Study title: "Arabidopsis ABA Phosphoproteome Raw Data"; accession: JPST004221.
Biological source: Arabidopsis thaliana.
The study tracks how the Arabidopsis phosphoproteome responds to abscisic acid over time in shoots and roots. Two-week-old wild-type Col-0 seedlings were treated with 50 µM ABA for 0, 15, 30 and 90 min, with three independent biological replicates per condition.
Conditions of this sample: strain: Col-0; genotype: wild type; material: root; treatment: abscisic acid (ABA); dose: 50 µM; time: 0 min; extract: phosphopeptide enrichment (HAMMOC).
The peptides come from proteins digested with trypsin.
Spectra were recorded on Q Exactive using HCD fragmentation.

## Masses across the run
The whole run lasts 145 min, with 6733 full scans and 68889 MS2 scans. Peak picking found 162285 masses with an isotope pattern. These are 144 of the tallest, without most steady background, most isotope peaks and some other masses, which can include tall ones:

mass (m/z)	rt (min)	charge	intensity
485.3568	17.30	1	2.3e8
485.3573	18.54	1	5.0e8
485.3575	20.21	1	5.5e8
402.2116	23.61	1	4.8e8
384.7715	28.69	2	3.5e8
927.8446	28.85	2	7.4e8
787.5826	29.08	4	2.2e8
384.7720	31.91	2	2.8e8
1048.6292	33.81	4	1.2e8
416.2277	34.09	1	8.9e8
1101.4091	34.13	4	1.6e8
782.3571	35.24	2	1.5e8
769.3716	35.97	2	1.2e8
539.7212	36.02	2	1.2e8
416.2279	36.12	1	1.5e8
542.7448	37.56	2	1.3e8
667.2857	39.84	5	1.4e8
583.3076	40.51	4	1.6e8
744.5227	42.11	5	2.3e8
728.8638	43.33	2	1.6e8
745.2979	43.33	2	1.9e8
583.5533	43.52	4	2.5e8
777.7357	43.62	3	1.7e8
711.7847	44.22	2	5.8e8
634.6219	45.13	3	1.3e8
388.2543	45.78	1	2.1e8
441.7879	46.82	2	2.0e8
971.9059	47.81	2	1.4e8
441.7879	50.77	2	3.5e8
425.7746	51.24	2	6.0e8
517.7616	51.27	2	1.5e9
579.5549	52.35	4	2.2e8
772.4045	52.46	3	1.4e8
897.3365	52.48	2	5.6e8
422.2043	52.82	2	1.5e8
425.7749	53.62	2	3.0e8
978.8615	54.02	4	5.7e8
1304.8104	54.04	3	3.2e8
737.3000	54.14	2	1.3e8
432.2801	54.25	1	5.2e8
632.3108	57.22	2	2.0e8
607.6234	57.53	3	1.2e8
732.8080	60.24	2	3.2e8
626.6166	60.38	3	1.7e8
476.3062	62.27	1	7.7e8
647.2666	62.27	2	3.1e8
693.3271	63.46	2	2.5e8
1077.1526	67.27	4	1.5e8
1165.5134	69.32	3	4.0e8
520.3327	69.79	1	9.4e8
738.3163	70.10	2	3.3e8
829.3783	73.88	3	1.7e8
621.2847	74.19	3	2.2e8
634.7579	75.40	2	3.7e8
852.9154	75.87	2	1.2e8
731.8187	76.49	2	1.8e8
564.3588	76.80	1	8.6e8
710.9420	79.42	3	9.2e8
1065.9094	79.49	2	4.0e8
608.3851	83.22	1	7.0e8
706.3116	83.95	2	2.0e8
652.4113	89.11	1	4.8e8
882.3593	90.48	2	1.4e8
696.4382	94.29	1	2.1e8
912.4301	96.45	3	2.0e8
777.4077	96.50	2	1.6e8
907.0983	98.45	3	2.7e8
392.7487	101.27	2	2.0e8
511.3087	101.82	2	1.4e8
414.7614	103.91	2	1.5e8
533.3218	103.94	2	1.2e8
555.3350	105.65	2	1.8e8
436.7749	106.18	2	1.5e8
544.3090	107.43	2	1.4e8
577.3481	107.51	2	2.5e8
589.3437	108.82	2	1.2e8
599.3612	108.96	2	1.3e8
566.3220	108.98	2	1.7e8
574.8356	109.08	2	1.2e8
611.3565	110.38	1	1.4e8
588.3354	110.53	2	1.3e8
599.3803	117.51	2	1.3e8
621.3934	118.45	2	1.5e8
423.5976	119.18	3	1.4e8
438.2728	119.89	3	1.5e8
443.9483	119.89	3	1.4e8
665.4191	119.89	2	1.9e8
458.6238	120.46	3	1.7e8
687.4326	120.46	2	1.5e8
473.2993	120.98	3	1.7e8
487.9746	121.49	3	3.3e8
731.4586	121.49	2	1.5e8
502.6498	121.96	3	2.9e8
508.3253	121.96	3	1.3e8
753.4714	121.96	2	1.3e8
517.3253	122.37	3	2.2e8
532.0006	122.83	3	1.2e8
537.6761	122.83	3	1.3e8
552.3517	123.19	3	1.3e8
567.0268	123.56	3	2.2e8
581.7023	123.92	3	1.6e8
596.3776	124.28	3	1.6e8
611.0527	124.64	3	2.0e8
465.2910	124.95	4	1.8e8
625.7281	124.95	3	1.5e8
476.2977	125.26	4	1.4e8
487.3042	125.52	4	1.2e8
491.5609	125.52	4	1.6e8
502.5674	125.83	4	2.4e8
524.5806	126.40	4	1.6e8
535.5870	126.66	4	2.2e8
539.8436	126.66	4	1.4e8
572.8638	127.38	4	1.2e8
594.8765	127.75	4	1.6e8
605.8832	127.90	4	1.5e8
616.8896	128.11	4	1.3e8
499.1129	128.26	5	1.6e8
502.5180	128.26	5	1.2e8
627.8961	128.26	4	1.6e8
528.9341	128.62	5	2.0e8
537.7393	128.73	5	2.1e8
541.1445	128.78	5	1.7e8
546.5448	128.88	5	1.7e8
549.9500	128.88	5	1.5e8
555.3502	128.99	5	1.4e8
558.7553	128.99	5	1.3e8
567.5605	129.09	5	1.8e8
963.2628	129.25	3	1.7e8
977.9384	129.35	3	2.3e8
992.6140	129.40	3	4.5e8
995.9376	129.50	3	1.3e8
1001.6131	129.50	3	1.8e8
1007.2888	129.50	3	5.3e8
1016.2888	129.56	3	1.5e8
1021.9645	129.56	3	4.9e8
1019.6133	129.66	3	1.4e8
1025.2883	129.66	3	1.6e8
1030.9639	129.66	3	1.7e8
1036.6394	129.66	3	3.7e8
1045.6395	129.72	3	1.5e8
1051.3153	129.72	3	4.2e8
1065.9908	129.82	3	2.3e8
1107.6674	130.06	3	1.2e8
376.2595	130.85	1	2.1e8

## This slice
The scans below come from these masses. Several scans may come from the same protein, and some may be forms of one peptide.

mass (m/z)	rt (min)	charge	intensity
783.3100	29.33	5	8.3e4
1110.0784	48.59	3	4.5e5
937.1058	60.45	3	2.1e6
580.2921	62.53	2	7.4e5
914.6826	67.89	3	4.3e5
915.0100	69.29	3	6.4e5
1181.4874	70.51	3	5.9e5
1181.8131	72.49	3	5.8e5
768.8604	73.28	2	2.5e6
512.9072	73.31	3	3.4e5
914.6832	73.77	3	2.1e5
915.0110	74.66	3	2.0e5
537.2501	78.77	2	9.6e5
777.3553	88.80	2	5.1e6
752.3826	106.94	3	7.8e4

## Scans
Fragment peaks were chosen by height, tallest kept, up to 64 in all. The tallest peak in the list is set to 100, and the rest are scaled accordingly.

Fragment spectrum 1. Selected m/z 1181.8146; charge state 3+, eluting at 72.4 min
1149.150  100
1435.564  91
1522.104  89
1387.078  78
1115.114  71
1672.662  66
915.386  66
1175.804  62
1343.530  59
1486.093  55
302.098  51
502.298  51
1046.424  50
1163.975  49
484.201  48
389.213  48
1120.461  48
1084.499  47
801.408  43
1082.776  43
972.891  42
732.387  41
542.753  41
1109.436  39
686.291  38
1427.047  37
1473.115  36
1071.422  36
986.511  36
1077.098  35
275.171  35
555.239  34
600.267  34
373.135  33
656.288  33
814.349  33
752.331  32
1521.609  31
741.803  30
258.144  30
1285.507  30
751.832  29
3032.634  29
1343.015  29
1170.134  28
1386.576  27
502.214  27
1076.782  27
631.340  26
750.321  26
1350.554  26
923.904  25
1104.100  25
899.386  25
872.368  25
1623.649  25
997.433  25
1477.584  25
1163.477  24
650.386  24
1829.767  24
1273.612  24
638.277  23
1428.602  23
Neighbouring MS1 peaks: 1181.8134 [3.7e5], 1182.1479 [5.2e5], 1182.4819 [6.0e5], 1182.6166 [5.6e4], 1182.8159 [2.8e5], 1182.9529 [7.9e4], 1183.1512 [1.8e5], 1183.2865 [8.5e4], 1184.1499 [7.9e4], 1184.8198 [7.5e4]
Suggested sequence: SLN(+0.98)GEATGQDDESFFDSDQQGDDGKS(+79.97)TELNQK
Estimated confidence: 90%
Lower-ranked matches: none in contention
Protein: Peroxisomal and mitochondrial division factor 2 (PMD2, Q9SHJ6)
Peak identities:
y2-NH3: 258.144
y2: 275.171
int N(+0.98)GE: 302.098
int N(+0.98)GEA: 373.135
y3: 389.213
b5-H2O: 484.201
b5: 502.214
y4: 502.298
y9^2: 542.753
b6-H2O: 555.239
y10^2: 600.267
y5: 631.340
b7-H2O: 656.288
y12^2: 686.291
y6: 732.387
y13-NH3^2: 741.803
y13^2: 750.321
y7-H3PO4: 801.408
y14^2: 814.349
y7: 899.386
y16^2: 915.386
y17-H3PO4^2: 923.904
y17^2: 972.891
y18-H3PO4^2: 997.433
y18^2: 1046.424
b11-H2O: 1071.422
y9: 1084.499
precursor-H3PO4^3: 1149.150
y20^2: 1163.477
y20^2 M+1: 1163.975
precursor-H2O^3: 1175.804
y22^2: 1285.507
y23^2: 1343.015
y25-H3PO4^2: 1386.576
y25-H3PO4^2 M+1: 1387.078
y25-NH3^2: 1427.047
y25^2: 1435.564
y26-NH3^2: 1477.584
y26^2: 1486.093
y27^2: 1521.609
y27^2 M+1: 1522.104
y16: 1829.767

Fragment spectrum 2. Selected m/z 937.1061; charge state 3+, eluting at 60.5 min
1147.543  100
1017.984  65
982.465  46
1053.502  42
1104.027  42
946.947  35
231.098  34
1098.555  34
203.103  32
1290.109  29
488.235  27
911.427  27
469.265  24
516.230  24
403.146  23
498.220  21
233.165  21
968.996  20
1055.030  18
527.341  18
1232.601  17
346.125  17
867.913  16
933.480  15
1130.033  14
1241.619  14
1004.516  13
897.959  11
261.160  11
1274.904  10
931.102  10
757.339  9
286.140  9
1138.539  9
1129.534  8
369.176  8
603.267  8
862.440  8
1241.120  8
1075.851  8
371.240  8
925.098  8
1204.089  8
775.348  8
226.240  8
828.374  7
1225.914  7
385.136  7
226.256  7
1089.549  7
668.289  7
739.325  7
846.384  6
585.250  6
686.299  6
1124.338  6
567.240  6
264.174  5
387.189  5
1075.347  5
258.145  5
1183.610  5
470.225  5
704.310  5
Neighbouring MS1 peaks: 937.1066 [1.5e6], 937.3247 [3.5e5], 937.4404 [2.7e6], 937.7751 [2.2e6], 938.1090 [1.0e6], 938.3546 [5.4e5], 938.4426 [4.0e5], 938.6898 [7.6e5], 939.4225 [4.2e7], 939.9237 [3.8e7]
Suggested sequence: TEDGLSTAAAASGSTAVQSS(+79.97)PPTDRPVR
Estimated confidence: 65%
Lower-ranked matches: TEDGLSTAAAASGSTAVQS(+79.97)SPPTDRPVR (confidence 20%); TEDGLSTAAAASGS(+79.97)TAVQSSPPTDRPVR (confidence 10%)
Protein: Choline-phosphate cytidylyltransferase 1 (CCT1, Q9ZV56)
Peak identities, taking the likeliest candidate:
a2: 203.103
b2: 231.098
int GLS: 258.145
y4^2: 264.174
int DGL: 286.140
b3: 346.125
y3: 371.240
b4-H2O: 385.136
b4: 403.146
y8^2: 469.265
a5: 488.235
b5-H2O: 498.220
b5: 516.230
y4: 527.341
b6-H2O: 585.250
b6: 603.267
b7-H2O: 686.299
b7: 704.310
b8-H2O: 757.339
b8: 775.348
b9-H2O: 828.374
b9: 846.384
y17-H3PO4^2: 862.440
y16^2: 867.913
y18-H3PO4^2: 897.959
y17^2: 911.427
precursor-H2O^3: 931.102
y19-H3PO4^2: 933.480
y18^2: 946.947
y20-H3PO4^2: 968.996
y19^2: 982.465
y21-H3PO4^2: 1004.516
y20^2: 1017.984
y21^2: 1053.502
y22-H3PO4^2: 1055.030
y23-H3PO4^2: 1098.555
y22^2: 1104.027
y23-H2O^2: 1138.539
y23^2: 1147.543
y25-H3PO4^2: 1183.610
y24^2: 1204.089
y25^2: 1232.601
y26-H3PO4^2: 1241.120
y26-H3PO4^2 M+1: 1241.619
y26^2: 1290.109

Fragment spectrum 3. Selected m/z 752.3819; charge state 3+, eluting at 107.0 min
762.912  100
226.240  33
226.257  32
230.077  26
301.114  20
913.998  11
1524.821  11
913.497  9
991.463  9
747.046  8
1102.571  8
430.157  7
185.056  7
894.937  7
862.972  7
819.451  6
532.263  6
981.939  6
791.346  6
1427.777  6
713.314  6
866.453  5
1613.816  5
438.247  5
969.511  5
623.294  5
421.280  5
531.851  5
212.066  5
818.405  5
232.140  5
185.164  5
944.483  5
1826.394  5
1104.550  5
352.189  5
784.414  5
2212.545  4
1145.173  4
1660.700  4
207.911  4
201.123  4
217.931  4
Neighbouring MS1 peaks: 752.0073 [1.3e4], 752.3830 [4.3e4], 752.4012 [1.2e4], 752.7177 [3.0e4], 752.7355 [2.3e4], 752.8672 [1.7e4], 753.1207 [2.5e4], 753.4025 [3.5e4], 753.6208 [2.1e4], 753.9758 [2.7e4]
Suggested sequence: DNAETSIPPLLLSLSGDHGYR
Estimated confidence: 99%
Lower-ranked matches: none in contention
Protein: hypothetical protein (AT9943_LOCUS14298, A0A7G2EWY5)
Peak identities:
int SI: 201.123
b2-H2O: 212.066
b2: 230.077
b3: 301.114
int IPPL: 421.280
b4: 430.157
y4: 532.263
b7-H2O: 713.314
y14^2: 762.912
y7: 791.346
y15^2: 819.451
y16^2: 862.972
y17^2: 913.497
y17^2 M+1: 913.998
y18-NH3^2: 969.511
y9: 991.463
y10: 1104.550
y13: 1427.777
y14: 1524.821

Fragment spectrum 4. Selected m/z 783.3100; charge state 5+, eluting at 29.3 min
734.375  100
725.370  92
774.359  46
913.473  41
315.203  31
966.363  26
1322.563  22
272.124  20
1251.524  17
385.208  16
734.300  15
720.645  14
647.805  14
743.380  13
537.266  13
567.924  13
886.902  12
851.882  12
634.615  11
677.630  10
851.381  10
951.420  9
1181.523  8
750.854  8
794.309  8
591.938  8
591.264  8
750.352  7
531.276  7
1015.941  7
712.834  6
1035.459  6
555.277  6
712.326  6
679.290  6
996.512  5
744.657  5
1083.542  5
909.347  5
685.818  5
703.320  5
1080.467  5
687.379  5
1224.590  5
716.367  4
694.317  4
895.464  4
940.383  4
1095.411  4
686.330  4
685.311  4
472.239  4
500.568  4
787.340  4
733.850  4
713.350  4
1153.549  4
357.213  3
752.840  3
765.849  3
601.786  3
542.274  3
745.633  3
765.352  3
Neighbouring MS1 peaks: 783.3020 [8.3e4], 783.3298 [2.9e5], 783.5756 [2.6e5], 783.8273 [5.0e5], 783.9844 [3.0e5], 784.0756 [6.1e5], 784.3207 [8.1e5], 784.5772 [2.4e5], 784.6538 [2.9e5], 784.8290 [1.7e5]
Suggested sequence: no peptide assigned

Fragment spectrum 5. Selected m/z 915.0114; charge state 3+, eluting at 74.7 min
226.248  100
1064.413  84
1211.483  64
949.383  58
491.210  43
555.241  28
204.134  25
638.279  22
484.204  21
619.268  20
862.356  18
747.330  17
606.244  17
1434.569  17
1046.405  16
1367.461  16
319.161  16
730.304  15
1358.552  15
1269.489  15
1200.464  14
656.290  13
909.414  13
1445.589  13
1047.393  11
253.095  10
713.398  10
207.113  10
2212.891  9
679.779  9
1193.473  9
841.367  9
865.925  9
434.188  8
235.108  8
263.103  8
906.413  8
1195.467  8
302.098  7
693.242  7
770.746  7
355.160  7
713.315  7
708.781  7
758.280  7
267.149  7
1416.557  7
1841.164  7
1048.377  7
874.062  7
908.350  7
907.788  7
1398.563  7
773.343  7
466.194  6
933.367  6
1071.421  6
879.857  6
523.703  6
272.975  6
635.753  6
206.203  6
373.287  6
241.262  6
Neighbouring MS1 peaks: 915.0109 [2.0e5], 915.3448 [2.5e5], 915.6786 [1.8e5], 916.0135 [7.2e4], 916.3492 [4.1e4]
Suggested sequence: S(+79.97)LN(+0.98)GEATGQDDESFFDSDQQGDDGK
Estimated confidence: 90%
Lower-ranked matches: none in contention
Protein: Peroxisomal and mitochondrial division factor 2 (PMD2, Q9SHJ6)
Peak identities:
y2: 204.134
int SF-CO: 207.113
int SF: 235.108
a2: 253.095
int FD: 263.103
int N(+0.98)GE: 302.098
y3: 319.161
b4-H3PO4: 355.160
y4: 434.188
y9-H2O^2: 466.194
b5-H3PO4: 484.204
y5: 491.210
y10-H2O^2: 523.703
b6-H3PO4: 555.241
y11^2: 606.244
y6: 619.268
b7-H3PO4: 656.290
y12^2: 679.779
b8-H3PO4: 713.315
y7-NH3: 730.304
y7: 747.330
b9-H3PO4: 841.367
y8: 862.356
y9: 949.383
y10-H2O: 1046.405
y10-NH3: 1047.393
y10: 1064.413
b11-H3PO4: 1071.421
y11-H2O: 1193.473
b12-H3PO4: 1200.464
y11: 1211.483
y12: 1358.552
b13-H2O: 1367.461
b14-H3PO4: 1434.569
y13: 1445.589

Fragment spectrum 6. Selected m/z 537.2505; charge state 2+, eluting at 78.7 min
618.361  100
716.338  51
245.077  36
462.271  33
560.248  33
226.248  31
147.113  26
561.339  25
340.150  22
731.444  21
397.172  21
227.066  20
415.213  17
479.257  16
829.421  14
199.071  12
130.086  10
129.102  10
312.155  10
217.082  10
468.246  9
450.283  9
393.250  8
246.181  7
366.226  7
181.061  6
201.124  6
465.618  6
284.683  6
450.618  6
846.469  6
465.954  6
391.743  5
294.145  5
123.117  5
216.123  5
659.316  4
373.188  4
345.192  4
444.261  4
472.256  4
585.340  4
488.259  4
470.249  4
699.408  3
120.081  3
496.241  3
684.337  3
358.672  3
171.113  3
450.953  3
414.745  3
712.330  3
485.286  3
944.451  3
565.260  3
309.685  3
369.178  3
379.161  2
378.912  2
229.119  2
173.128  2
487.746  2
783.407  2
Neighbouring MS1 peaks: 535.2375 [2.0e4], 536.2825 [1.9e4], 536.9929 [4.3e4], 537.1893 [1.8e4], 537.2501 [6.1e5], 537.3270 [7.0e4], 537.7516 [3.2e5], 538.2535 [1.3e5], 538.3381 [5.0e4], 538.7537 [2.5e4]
Suggested sequence: EDLGVS(+79.97)FVK
Estimated confidence: 99%
Lower-ranked matches: none in contention
Protein: Choline-phosphate cytidylyltransferase 1 (CCT1, Q9ZV56)
Peak identities:
imm F: 120.081
y1-H2O: 129.102
y1-NH3: 130.086
y1: 147.113
int LG: 171.113
int DL-CO: 201.124
a2: 217.082
b2-H2O: 227.066
int DL: 229.119
b2: 245.077
y2: 246.181
y6-H3PO4^2: 309.685
b3-H2O: 340.150
y6^2: 358.672
y7-H3PO4^2: 366.226
y3: 393.250
b4-H2O: 397.172
y7^2: 415.213
y4-H3PO4: 462.271
precursor-H3PO4^2: 488.259
b5-H2O: 496.241
y4: 560.248
y5-H3PO4: 561.339
y6-H3PO4: 618.361
y5: 659.316
y6: 716.338
y7-H3PO4: 731.444
y7: 829.421
y8-H3PO4: 846.469
y8: 944.451

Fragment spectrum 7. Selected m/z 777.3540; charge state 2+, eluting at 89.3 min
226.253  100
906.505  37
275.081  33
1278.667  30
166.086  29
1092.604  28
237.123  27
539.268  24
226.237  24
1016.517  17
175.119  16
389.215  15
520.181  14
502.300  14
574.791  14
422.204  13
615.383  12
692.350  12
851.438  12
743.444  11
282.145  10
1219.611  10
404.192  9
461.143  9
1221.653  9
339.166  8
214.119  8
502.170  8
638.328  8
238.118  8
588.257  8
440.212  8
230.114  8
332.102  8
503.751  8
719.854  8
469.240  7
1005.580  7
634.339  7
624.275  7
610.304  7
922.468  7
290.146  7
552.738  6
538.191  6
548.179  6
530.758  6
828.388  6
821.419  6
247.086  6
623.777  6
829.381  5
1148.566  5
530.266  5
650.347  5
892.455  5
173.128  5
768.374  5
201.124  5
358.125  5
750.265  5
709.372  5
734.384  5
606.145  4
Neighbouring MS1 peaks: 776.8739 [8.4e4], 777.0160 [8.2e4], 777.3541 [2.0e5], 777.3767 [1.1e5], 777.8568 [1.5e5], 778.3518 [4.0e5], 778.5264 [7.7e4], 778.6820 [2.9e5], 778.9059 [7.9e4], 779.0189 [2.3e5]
Suggested sequence: no reliable match

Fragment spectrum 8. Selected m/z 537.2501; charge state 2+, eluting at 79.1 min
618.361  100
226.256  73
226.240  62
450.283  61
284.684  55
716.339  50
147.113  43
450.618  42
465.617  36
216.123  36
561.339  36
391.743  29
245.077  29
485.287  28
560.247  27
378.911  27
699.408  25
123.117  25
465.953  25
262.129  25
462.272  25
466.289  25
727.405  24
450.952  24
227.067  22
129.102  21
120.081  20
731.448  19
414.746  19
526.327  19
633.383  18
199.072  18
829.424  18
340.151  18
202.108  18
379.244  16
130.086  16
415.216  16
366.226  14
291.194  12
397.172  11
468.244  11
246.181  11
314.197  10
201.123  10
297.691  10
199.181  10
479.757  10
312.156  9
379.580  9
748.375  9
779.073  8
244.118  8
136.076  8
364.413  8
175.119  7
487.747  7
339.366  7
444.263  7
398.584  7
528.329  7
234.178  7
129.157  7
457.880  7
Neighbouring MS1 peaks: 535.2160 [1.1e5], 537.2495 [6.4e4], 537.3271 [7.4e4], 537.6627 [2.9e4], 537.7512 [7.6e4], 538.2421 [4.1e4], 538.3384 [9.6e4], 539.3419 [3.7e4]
Same precursor as scan 6 and at about the same time. The peaks in common include that scan's b2, y1, y2, y4, y6, y7 and y7^2.
Suggested sequence: EDLGVS(+79.97)FVK
Estimated confidence: 99%
Lower-ranked matches: none in contention
Protein: Choline-phosphate cytidylyltransferase 1 (CCT1, Q9ZV56)
Peak identities:
imm F: 120.081
y1-H2O: 129.102
y1-NH3: 130.086
y1: 147.113
b2-H2O: 227.067
b2: 245.077
y2: 246.181
b3-H2O: 340.151
y7-H3PO4^2: 366.226
b4-H2O: 397.172
y7^2: 415.216
y4-H3PO4: 462.272
y4: 560.247
y5-H3PO4: 561.339
y6-H3PO4: 618.361
y6: 716.339
y7-H3PO4: 731.448
y7: 829.424

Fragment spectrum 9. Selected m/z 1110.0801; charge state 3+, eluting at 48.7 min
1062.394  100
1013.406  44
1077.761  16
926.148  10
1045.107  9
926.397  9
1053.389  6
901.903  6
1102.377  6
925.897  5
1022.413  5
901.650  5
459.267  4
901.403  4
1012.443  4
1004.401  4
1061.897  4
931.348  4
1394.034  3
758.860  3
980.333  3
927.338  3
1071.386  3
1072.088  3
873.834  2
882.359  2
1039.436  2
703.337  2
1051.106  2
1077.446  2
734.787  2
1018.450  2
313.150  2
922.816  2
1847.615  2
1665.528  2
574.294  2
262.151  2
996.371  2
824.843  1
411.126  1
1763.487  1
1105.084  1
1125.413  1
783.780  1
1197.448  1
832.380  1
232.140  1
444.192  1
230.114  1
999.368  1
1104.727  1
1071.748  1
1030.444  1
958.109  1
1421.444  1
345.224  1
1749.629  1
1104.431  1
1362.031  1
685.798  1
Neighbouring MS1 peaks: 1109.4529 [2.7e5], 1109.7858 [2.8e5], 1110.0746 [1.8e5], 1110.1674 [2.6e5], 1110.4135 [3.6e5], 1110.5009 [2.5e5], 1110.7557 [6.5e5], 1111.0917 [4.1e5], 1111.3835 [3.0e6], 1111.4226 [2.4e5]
Suggested sequence: TQT(+79.97)MPNNM(+15.99)GREEDNEEDEFEDQESDSR
Estimated confidence: 40%
Lower-ranked matches: TQTMPNNM(+15.99)GREEDNEEDEFEDQES(+79.97)DSR (confidence 15%)
Protein: F12M16.8 (Q9MAI3), if the peptide is right
Peak identities, taking the likeliest candidate:
b2: 230.114
y2: 262.151
b3-H3PO4: 313.150
b3: 411.126
b4-H3PO4: 444.192
y23-CH4SO^2: 1362.031
y23^2: 1394.034

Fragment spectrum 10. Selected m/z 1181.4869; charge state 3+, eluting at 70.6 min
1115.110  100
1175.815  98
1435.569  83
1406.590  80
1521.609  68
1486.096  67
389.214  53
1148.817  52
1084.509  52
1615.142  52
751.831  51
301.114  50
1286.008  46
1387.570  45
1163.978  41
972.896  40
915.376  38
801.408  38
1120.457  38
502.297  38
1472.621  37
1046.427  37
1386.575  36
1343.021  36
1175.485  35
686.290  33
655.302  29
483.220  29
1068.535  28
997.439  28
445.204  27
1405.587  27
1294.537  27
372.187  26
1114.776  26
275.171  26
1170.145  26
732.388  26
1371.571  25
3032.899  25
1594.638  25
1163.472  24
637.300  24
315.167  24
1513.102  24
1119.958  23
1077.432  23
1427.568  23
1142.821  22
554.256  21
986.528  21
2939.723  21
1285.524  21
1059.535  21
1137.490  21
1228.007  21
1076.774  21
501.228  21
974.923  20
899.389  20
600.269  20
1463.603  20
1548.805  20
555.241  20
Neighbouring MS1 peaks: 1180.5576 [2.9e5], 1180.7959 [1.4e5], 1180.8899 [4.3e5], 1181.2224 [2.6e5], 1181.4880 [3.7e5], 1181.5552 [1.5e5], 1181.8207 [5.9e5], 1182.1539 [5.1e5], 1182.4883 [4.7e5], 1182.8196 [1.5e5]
Compared with scan 1, the neutral mass is about 0.98 Da lighter. Shared peaks include scan 1's y17^2, y18^2, y20^2, y22^2, y23^2, y25^2, y26^2 and y27^2. Moved by the same mass: that scan's b5 to 501.228.
Suggested sequence: SLNGEATGQDDESFFDSDQQGDDGKS(+79.97)TELNQK
Estimated confidence: 95%
Lower-ranked matches: none in contention
Protein: Peroxisomal and mitochondrial division factor 2 (PMD2, Q9SHJ6)
Peak identities:
y2: 275.171
int NGE: 301.114
b3: 315.167
b4: 372.187
y3: 389.214
b5-H2O: 483.220
b5: 501.228
y4: 502.297
b6-H2O: 554.256
b6-NH3: 555.241
y10^2: 600.269
y12-H3PO4^2: 637.300
b7-H2O: 655.302
y12^2: 686.290
y6: 732.388
y7-H3PO4: 801.408
y7: 899.389
y16^2: 915.376
y17^2: 972.896
y9-H3PO4: 986.528
y18-H3PO4^2: 997.439
y18^2: 1046.427
y9: 1084.509
y30^3: 1114.776
y30^3 M+1: 1115.110
y19^2: 1119.958
y19^2 M+1: 1120.457
precursor-H3PO4^3: 1148.817
y20^2: 1163.472
y20^2 M+1: 1163.978
precursor-H2O^3: 1175.485
precursor-NH3^3: 1175.815
y21^2: 1228.007
y22^2: 1285.524
y23^2: 1343.021
y12: 1371.571
y25-H3PO4^2: 1386.575
y25^2: 1435.569
y27-H3PO4^2: 1472.621
y26^2: 1486.096
y27-NH3^2: 1513.102
y27^2: 1521.609

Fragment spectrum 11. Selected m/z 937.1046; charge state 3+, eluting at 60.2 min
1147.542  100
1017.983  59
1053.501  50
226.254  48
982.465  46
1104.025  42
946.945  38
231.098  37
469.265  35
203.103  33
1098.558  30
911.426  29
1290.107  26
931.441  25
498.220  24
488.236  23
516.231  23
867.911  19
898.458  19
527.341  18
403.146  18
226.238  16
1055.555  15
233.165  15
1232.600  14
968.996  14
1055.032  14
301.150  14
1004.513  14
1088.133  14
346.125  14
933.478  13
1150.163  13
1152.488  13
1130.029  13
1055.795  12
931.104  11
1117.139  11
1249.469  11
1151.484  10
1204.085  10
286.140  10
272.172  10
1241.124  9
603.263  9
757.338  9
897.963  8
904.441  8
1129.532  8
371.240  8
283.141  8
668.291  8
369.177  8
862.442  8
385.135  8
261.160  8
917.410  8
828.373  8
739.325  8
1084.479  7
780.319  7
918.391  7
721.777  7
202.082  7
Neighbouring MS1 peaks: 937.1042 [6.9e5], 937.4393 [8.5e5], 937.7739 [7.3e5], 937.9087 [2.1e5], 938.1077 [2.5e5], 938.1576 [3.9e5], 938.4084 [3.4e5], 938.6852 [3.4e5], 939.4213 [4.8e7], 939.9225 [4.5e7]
Suggested sequence: TEDGLSTAAAASGSTAVQSS(+79.97)PPTDRPVR
Estimated confidence: 65%
Lower-ranked matches: TEDGLSTAAAASGSTAVQS(+79.97)SPPTDRPVR (confidence 20%); TEDGLSTAAAASGS(+79.97)TAVQSSPPTDRPVR (confidence 10%)
Protein: Choline-phosphate cytidylyltransferase 1 (CCT1, Q9ZV56)
Peak identities, taking the likeliest candidate:
a2: 203.103
b2: 231.098
int DGL: 286.140
int AAAS: 301.150
b3: 346.125
y3: 371.240
b4-H2O: 385.135
b4: 403.146
y8^2: 469.265
a5: 488.236
b5-H2O: 498.220
b5: 516.231
y4: 527.341
b6: 603.263
b8-H2O: 757.338
b9-H2O: 828.373
y17-H3PO4^2: 862.442
y16^2: 867.911
y18-H3PO4^2: 897.963
precursor-H3PO4^3: 904.441
y17^2: 911.426
precursor-H2O^3: 931.104
precursor-H2O^3 M+1: 931.441
y19-H3PO4^2: 933.478
y18^2: 946.945
y20-H3PO4^2: 968.996
y19^2: 982.465
y21-H3PO4^2: 1004.513
y20^2: 1017.983
y21^2: 1053.501
y22-H3PO4^2: 1055.032
y23-H3PO4^2: 1098.558
y22^2: 1104.025
y23^2: 1147.542
y24^2: 1204.085
y25^2: 1232.600
y26-H3PO4^2: 1241.124
y26^2: 1290.107

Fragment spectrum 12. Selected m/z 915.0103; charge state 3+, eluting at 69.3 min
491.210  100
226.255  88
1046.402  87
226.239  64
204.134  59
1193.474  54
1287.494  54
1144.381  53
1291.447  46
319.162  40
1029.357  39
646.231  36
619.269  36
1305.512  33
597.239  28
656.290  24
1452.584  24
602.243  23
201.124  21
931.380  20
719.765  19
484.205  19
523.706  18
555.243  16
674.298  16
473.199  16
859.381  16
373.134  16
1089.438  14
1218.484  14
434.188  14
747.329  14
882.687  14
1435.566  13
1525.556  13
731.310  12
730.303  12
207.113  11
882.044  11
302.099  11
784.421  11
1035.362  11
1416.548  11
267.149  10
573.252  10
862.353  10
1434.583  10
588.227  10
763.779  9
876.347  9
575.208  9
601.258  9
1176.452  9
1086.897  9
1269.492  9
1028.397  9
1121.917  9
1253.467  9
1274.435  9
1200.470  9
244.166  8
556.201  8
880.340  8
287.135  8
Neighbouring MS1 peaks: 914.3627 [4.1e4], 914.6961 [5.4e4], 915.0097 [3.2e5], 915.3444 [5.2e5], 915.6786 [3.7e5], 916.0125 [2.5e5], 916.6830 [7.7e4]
The same precursor as scan 5, but 5 min earlier. A modification may sit on another residue here, which would move the fragments between the two sites. Shared peaks include that scan's y2, y3, y4, y5, y6, y7 and y8.
Suggested sequence: SLN(+0.98)GEATGQDDESFFDS(+79.97)DQQGDDGK
Estimated confidence: 90%
Lower-ranked matches: none in contention
Protein: Peroxisomal and mitochondrial division factor 2 (PMD2, Q9SHJ6)
Peak identities:
b2: 201.124
y2: 204.134
int TGQ: 287.135
int N(+0.98)GE: 302.099
y3: 319.162
int N(+0.98)GEA: 373.134
y4: 434.188
y5-H2O: 473.199
b5-H2O: 484.205
y5: 491.210
y10-H3PO4^2: 523.706
b6-H2O: 555.243
b6: 573.252
y11-H3PO4^2: 597.239
y6-H2O: 601.258
y6-NH3: 602.243
y6: 619.269
y11^2: 646.231
b7-H2O: 656.290
b7: 674.298
y12^2: 719.765
y7-NH3: 730.303
b8: 731.310
y7: 747.329
b9: 859.381
y8: 862.353
y9-H3PO4: 931.380
y9: 1029.357
y18^2: 1035.362
y10-H3PO4: 1046.402
b11: 1089.438
y10: 1144.381
y11-H3PO4: 1193.474
b12-H2O: 1200.470
b12: 1218.484
y11-NH3: 1274.435
b13-H2O: 1287.494
y11: 1291.447
b13: 1305.512
b14-H2O: 1434.583
b14-NH3: 1435.566
b14: 1452.584
y13: 1525.556

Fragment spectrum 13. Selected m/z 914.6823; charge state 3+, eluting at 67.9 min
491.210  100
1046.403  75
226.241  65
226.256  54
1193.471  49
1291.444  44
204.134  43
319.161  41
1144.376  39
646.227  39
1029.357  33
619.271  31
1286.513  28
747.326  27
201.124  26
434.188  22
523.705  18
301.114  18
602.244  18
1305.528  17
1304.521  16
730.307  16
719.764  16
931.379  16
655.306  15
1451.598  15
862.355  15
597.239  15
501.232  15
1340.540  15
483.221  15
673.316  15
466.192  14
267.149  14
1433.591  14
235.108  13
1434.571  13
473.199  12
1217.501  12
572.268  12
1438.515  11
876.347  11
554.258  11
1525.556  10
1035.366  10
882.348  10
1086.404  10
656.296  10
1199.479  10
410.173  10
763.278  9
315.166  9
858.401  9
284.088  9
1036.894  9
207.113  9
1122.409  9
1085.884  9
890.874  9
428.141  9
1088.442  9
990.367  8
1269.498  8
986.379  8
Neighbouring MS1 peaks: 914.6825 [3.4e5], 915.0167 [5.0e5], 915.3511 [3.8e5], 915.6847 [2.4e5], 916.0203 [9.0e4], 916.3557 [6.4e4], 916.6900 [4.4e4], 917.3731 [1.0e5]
Relative to scan 12, the neutral mass is about 0.98 Da lighter. The peaks in common include scan 12's y8, y9, y10, y11, y11^2, y12^2, y13 and y18^2. Shifted by that mass: scan 12's b6 to 572.268, b7 to 673.316, b9 to 858.401, b11 to 1088.442, b12 to 1217.501.
Suggested sequence: SLNGEATGQDDESFFDS(+79.97)DQQGDDGK
Estimated confidence: 99%
Lower-ranked matches: none in contention
Protein: Peroxisomal and mitochondrial division factor 2 (PMD2, Q9SHJ6)
Peak identities:
b2: 201.124
y2: 204.134
int SF-CO: 207.113
int SF: 235.108
int NGE: 301.114
b3: 315.166
y3: 319.161
int FFD: 410.173
y4: 434.188
y9-H3PO4^2: 466.192
y5-H2O: 473.199
b5-H2O: 483.221
y5: 491.210
b5: 501.232
y10-H3PO4^2: 523.705
b6-H2O: 554.258
b6: 572.268
y11-H3PO4^2: 597.239
y6-NH3: 602.244
y6: 619.271
y11^2: 646.227
b7-H2O: 655.306
b7-NH3: 656.296
b7: 673.316
y12^2: 719.764
y7-NH3: 730.307
y7: 747.326
y13^2: 763.278
b9: 858.401
y8: 862.355
y9-H3PO4: 931.379
y18-H3PO4^2: 986.379
y9: 1029.357
y18^2: 1035.366
y19-H3PO4^2: 1036.894
y10-H3PO4: 1046.403
y19^2: 1085.884
b11: 1088.442
y10: 1144.376
y11-H3PO4: 1193.471
b12-H2O: 1199.479
b12: 1217.501
b13-H2O: 1286.513
y11: 1291.444
b13: 1304.521
b13 M+1: 1305.528
y12-H3PO4: 1340.540
b14-H2O: 1433.591
b14-NH3: 1434.571
y12: 1438.515
b14: 1451.598
y13: 1525.556

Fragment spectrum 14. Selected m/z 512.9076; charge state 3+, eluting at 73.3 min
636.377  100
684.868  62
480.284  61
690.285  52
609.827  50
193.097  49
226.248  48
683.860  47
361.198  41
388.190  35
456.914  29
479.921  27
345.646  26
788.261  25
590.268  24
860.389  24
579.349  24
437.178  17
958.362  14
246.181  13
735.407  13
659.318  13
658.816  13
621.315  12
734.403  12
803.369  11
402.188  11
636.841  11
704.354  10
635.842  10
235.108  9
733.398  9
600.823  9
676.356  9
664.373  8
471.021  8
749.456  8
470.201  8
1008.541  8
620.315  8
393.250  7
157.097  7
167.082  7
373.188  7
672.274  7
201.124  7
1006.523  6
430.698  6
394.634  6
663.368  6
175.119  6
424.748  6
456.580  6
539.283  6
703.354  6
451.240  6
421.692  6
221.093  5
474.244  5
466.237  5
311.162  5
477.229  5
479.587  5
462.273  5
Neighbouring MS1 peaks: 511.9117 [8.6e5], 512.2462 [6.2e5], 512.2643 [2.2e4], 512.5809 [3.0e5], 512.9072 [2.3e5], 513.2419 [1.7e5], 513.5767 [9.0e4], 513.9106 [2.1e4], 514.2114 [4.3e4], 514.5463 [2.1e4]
Suggested sequence: GYS(+79.97)REDLGVSFVK
Estimated confidence: 99%
Lower-ranked matches: none in contention
Protein: Choline-phosphate cytidylyltransferase 1 (CCT1, Q9ZV56)
Peak identities:
int GV: 157.097
a2: 193.097
b2: 221.093
int SF: 235.108
y2: 246.181
b6-H3PO4^2: 345.646
y3: 393.250
b6^2: 394.634
b7-H3PO4^2: 402.188
b8-H3PO4^2: 430.698
y4-H2O: 462.273
y4: 480.284
y5: 579.349
y11-H3PO4^2: 609.827
y6: 636.377
y11^2: 658.816
y11^2 M+1: 659.318
b6-H3PO4: 690.285
y7: 749.456
b6: 788.261
b7-H3PO4: 803.369
b8-H3PO4: 860.389
b8: 958.362

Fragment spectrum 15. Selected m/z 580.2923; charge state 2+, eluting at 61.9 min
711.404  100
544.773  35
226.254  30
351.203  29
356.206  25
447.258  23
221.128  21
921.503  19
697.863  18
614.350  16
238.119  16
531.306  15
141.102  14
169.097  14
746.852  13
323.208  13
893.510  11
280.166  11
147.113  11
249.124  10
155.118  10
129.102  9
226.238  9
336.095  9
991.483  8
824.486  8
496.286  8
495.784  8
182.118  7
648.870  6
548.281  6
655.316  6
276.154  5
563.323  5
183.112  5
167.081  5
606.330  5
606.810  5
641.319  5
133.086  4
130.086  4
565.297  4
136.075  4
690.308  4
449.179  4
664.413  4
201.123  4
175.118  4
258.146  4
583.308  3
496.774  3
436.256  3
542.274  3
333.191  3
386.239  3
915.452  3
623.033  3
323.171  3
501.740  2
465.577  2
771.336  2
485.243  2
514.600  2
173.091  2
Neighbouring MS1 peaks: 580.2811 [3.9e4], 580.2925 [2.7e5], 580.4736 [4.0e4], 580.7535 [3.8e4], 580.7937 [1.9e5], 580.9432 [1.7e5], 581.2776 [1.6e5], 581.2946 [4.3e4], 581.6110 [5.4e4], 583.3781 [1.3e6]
Suggested sequence: APS(+79.97)LPPQIEK
Estimated confidence: 99%
Lower-ranked matches: none in contention
Protein: F12M16.8 (Q9MAI3)
Peak identities:
y1-H2O: 129.102
y1-NH3: 130.086
a2: 141.102
y1: 147.113
b2: 169.097
b3-H3PO4: 238.119
y2-H2O: 258.146
y2: 276.154
int PPQ: 323.171
b3: 336.095
b4-H3PO4: 351.203
y6^2: 356.206
int LPPQ: 436.256
y8-H3PO4^2: 447.258
b4: 449.179
y9-H3PO4^2: 495.784
y9-H3PO4^2 M+1: 496.286
precursor-H3PO4^2: 531.306
y9^2: 544.773
int PPQIE: 565.297
y5: 614.350
y6: 711.404
b7: 771.336
y7: 824.486
y8-H3PO4: 893.510
y8: 991.483

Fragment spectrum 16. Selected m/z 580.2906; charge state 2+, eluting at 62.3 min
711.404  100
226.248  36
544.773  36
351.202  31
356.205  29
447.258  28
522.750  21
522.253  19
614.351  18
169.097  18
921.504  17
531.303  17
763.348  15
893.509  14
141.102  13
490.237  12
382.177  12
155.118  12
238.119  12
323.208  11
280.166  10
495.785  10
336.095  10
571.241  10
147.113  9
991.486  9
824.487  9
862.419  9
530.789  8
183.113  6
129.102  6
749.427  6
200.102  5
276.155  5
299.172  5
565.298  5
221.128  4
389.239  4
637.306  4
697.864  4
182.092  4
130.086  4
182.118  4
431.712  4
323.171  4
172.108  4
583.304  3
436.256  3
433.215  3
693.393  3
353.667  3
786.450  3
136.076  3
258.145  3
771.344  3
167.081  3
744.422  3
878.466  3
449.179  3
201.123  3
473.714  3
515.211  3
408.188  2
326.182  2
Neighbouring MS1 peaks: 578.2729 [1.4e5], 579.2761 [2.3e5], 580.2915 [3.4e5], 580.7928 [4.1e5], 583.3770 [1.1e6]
Same precursor as scan 15 and at about the same time. The peaks in common include scan 15's y1, y2, y5, y6, y6^2, y7, y8 and y9^2.
Suggested sequence: APS(+79.97)LPPQIEK
Estimated confidence: 99%
Lower-ranked matches: none in contention
Protein: F12M16.8 (Q9MAI3)
Peak identities:
y1-H2O: 129.102
y1-NH3: 130.086
a2: 141.102
y1: 147.113
b2: 169.097
b3-H3PO4: 238.119
y2-H2O: 258.145
y2: 276.155
int PPQ: 323.171
b3: 336.095
b4-H3PO4: 351.202
y6^2: 356.205
y3: 389.239
int LPPQ: 436.256
y8-H3PO4^2: 447.258
b4: 449.179
y9-H3PO4^2: 495.785
precursor-H3PO4^2: 531.303
y9^2: 544.773
int PPQIE: 565.298
y5: 614.351
y6-H2O: 693.393
y6: 711.404
b7: 771.344
b8-H3PO4: 786.450
y7: 824.487
y8-H3PO4: 893.509
y8: 991.486

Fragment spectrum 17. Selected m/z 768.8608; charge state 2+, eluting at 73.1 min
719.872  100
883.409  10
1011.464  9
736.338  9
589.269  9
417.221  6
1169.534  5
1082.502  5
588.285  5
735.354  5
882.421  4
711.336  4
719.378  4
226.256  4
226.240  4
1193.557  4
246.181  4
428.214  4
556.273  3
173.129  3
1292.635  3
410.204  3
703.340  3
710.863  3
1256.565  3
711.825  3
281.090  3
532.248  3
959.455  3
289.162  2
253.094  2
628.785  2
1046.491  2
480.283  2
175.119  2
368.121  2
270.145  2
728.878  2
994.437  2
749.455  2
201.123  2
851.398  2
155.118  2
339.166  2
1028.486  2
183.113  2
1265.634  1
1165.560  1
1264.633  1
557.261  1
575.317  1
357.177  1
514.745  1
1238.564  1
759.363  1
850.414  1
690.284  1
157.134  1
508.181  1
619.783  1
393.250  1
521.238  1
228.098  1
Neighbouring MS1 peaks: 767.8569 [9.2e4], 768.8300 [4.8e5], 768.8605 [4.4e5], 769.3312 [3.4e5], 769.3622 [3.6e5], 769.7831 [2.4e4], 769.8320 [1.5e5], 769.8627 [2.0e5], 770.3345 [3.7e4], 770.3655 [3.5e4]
Same neutral mass as scan 14, in a different charge state and at about the same time. Shared peaks include that scan's y2, y3, y4 and y7.
Suggested sequence: GYS(+79.97)REDLGVSFVK
Estimated confidence: 98%
Lower-ranked matches: none in contention
Protein: Choline-phosphate cytidylyltransferase 1 (CCT1, Q9ZV56)
Peak identities:
y2: 246.181
y3: 393.250
y4: 480.283
y10^2: 575.317
b6-H3PO4: 690.284
precursor-H3PO4^2: 719.872
y7: 749.455
b9-H3PO4: 959.455
b10-H3PO4: 1046.491
b11-H3PO4: 1193.557
b12-H3PO4: 1292.635

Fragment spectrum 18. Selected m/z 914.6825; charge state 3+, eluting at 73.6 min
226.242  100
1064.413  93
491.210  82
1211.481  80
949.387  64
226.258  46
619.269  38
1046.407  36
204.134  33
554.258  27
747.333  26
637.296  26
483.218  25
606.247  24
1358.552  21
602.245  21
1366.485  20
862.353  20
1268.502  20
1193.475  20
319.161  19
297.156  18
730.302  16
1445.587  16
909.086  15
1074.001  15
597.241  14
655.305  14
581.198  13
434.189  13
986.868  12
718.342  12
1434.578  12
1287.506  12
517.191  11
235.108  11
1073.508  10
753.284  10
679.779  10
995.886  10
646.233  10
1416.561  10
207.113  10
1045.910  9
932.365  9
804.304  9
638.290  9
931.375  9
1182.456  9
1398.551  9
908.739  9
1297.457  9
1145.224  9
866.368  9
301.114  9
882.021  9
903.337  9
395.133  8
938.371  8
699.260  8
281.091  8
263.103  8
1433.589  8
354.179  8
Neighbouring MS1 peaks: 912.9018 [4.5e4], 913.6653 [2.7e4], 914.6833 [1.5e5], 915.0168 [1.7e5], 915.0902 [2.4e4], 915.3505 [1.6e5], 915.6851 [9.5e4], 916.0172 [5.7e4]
The same precursor as scan 13, but 6 min later. A modification may sit on another residue here, which would move the fragments between the two sites. The peaks in common include scan 13's y2, y3, y4, y5, y6, y7 and y8.
Suggested sequence: S(+79.97)LNGEATGQDDESFFDSDQQGDDGK
Estimated confidence: 99%
Lower-ranked matches: none in contention
Protein: Peroxisomal and mitochondrial division factor 2 (PMD2, Q9SHJ6)
Peak identities:
y2: 204.134
int SF-CO: 207.113
int SF: 235.108
int FD: 263.103
b2: 281.091
b3-H3PO4: 297.156
int NGE: 301.114
y3: 319.161
b4-H3PO4: 354.179
b3: 395.133
y4: 434.189
b5-H3PO4: 483.218
y5: 491.210
b6-H3PO4: 554.258
b5: 581.198
y11-H2O^2: 597.241
y6-NH3: 602.245
y11^2: 606.247
y6: 619.269
b7-H3PO4: 655.305
y12^2: 679.779
y7-NH3: 730.302
y7: 747.333
b7: 753.284
y8: 862.353
precursor-H3PO4^3: 882.021
y9-H2O: 931.375
y9-NH3: 932.365
b9: 938.371
y9: 949.387
y18-NH3^2: 986.868
y19^2: 1045.910
y10-H2O: 1046.407
y10: 1064.413
y11-H2O: 1193.475
y11: 1211.481
b12: 1297.457
y12: 1358.552
b13-H2O: 1366.485
b14-H3PO4: 1433.589
y13: 1445.587

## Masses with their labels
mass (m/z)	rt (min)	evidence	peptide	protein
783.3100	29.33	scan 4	unknown	-
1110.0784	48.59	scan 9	TQT(+79.97)MPNNM(+15.99)GREEDNEEDEFEDQESDSR (only a guess)	F12M16.8 (Q9MAI3), if the peptide is right
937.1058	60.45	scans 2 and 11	TEDGLSTAAAASGSTAVQSS(+79.97)PPTDRPVR (site uncertain)	CCT1
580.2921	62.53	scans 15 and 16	APS(+79.97)LPPQIEK	F12M16.8 (Q9MAI3)
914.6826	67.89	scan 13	SLNGEATGQDDESFFDS(+79.97)DQQGDDGK	PMD2
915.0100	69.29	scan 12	SLN(+0.98)GEATGQDDESFFDS(+79.97)DQQGDDGK	PMD2
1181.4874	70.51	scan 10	SLNGEATGQDDESFFDSDQQGDDGKS(+79.97)TELNQK	PMD2
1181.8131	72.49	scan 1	SLN(+0.98)GEATGQDDESFFDSDQQGDDGKS(+79.97)TELNQK	PMD2
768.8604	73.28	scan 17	GYS(+79.97)REDLGVSFVK	CCT1
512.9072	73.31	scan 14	GYS(+79.97)REDLGVSFVK	CCT1
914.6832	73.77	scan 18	S(+79.97)LNGEATGQDDESFFDSDQQGDDGK	PMD2
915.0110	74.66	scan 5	S(+79.97)LN(+0.98)GEATGQDDESFFDSDQQGDDGK	PMD2
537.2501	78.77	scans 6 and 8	EDLGVS(+79.97)FVK	CCT1
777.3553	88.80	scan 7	unknown	-
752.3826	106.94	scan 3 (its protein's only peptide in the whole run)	DNAETSIPPLLLSLSGDHGYR	hypothetical protein (A0A7G2EWY5) (rests on one peptide)

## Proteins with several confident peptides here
- Scans 1, 5, 10, 12, 13 and 18: 2 peptides of Peroxisomal and mitochondrial division factor 2 (PMD2, Q9SHJ6). These scans cover residues 6-37 of its 323 residues.
- Scans 2, 6, 8, 11, 14 and 17: 3 peptides of Choline-phosphate cytidylyltransferase 1 (CCT1, Q9ZV56). These scans cover residues 9-36 and 185-197 of its 332 residues.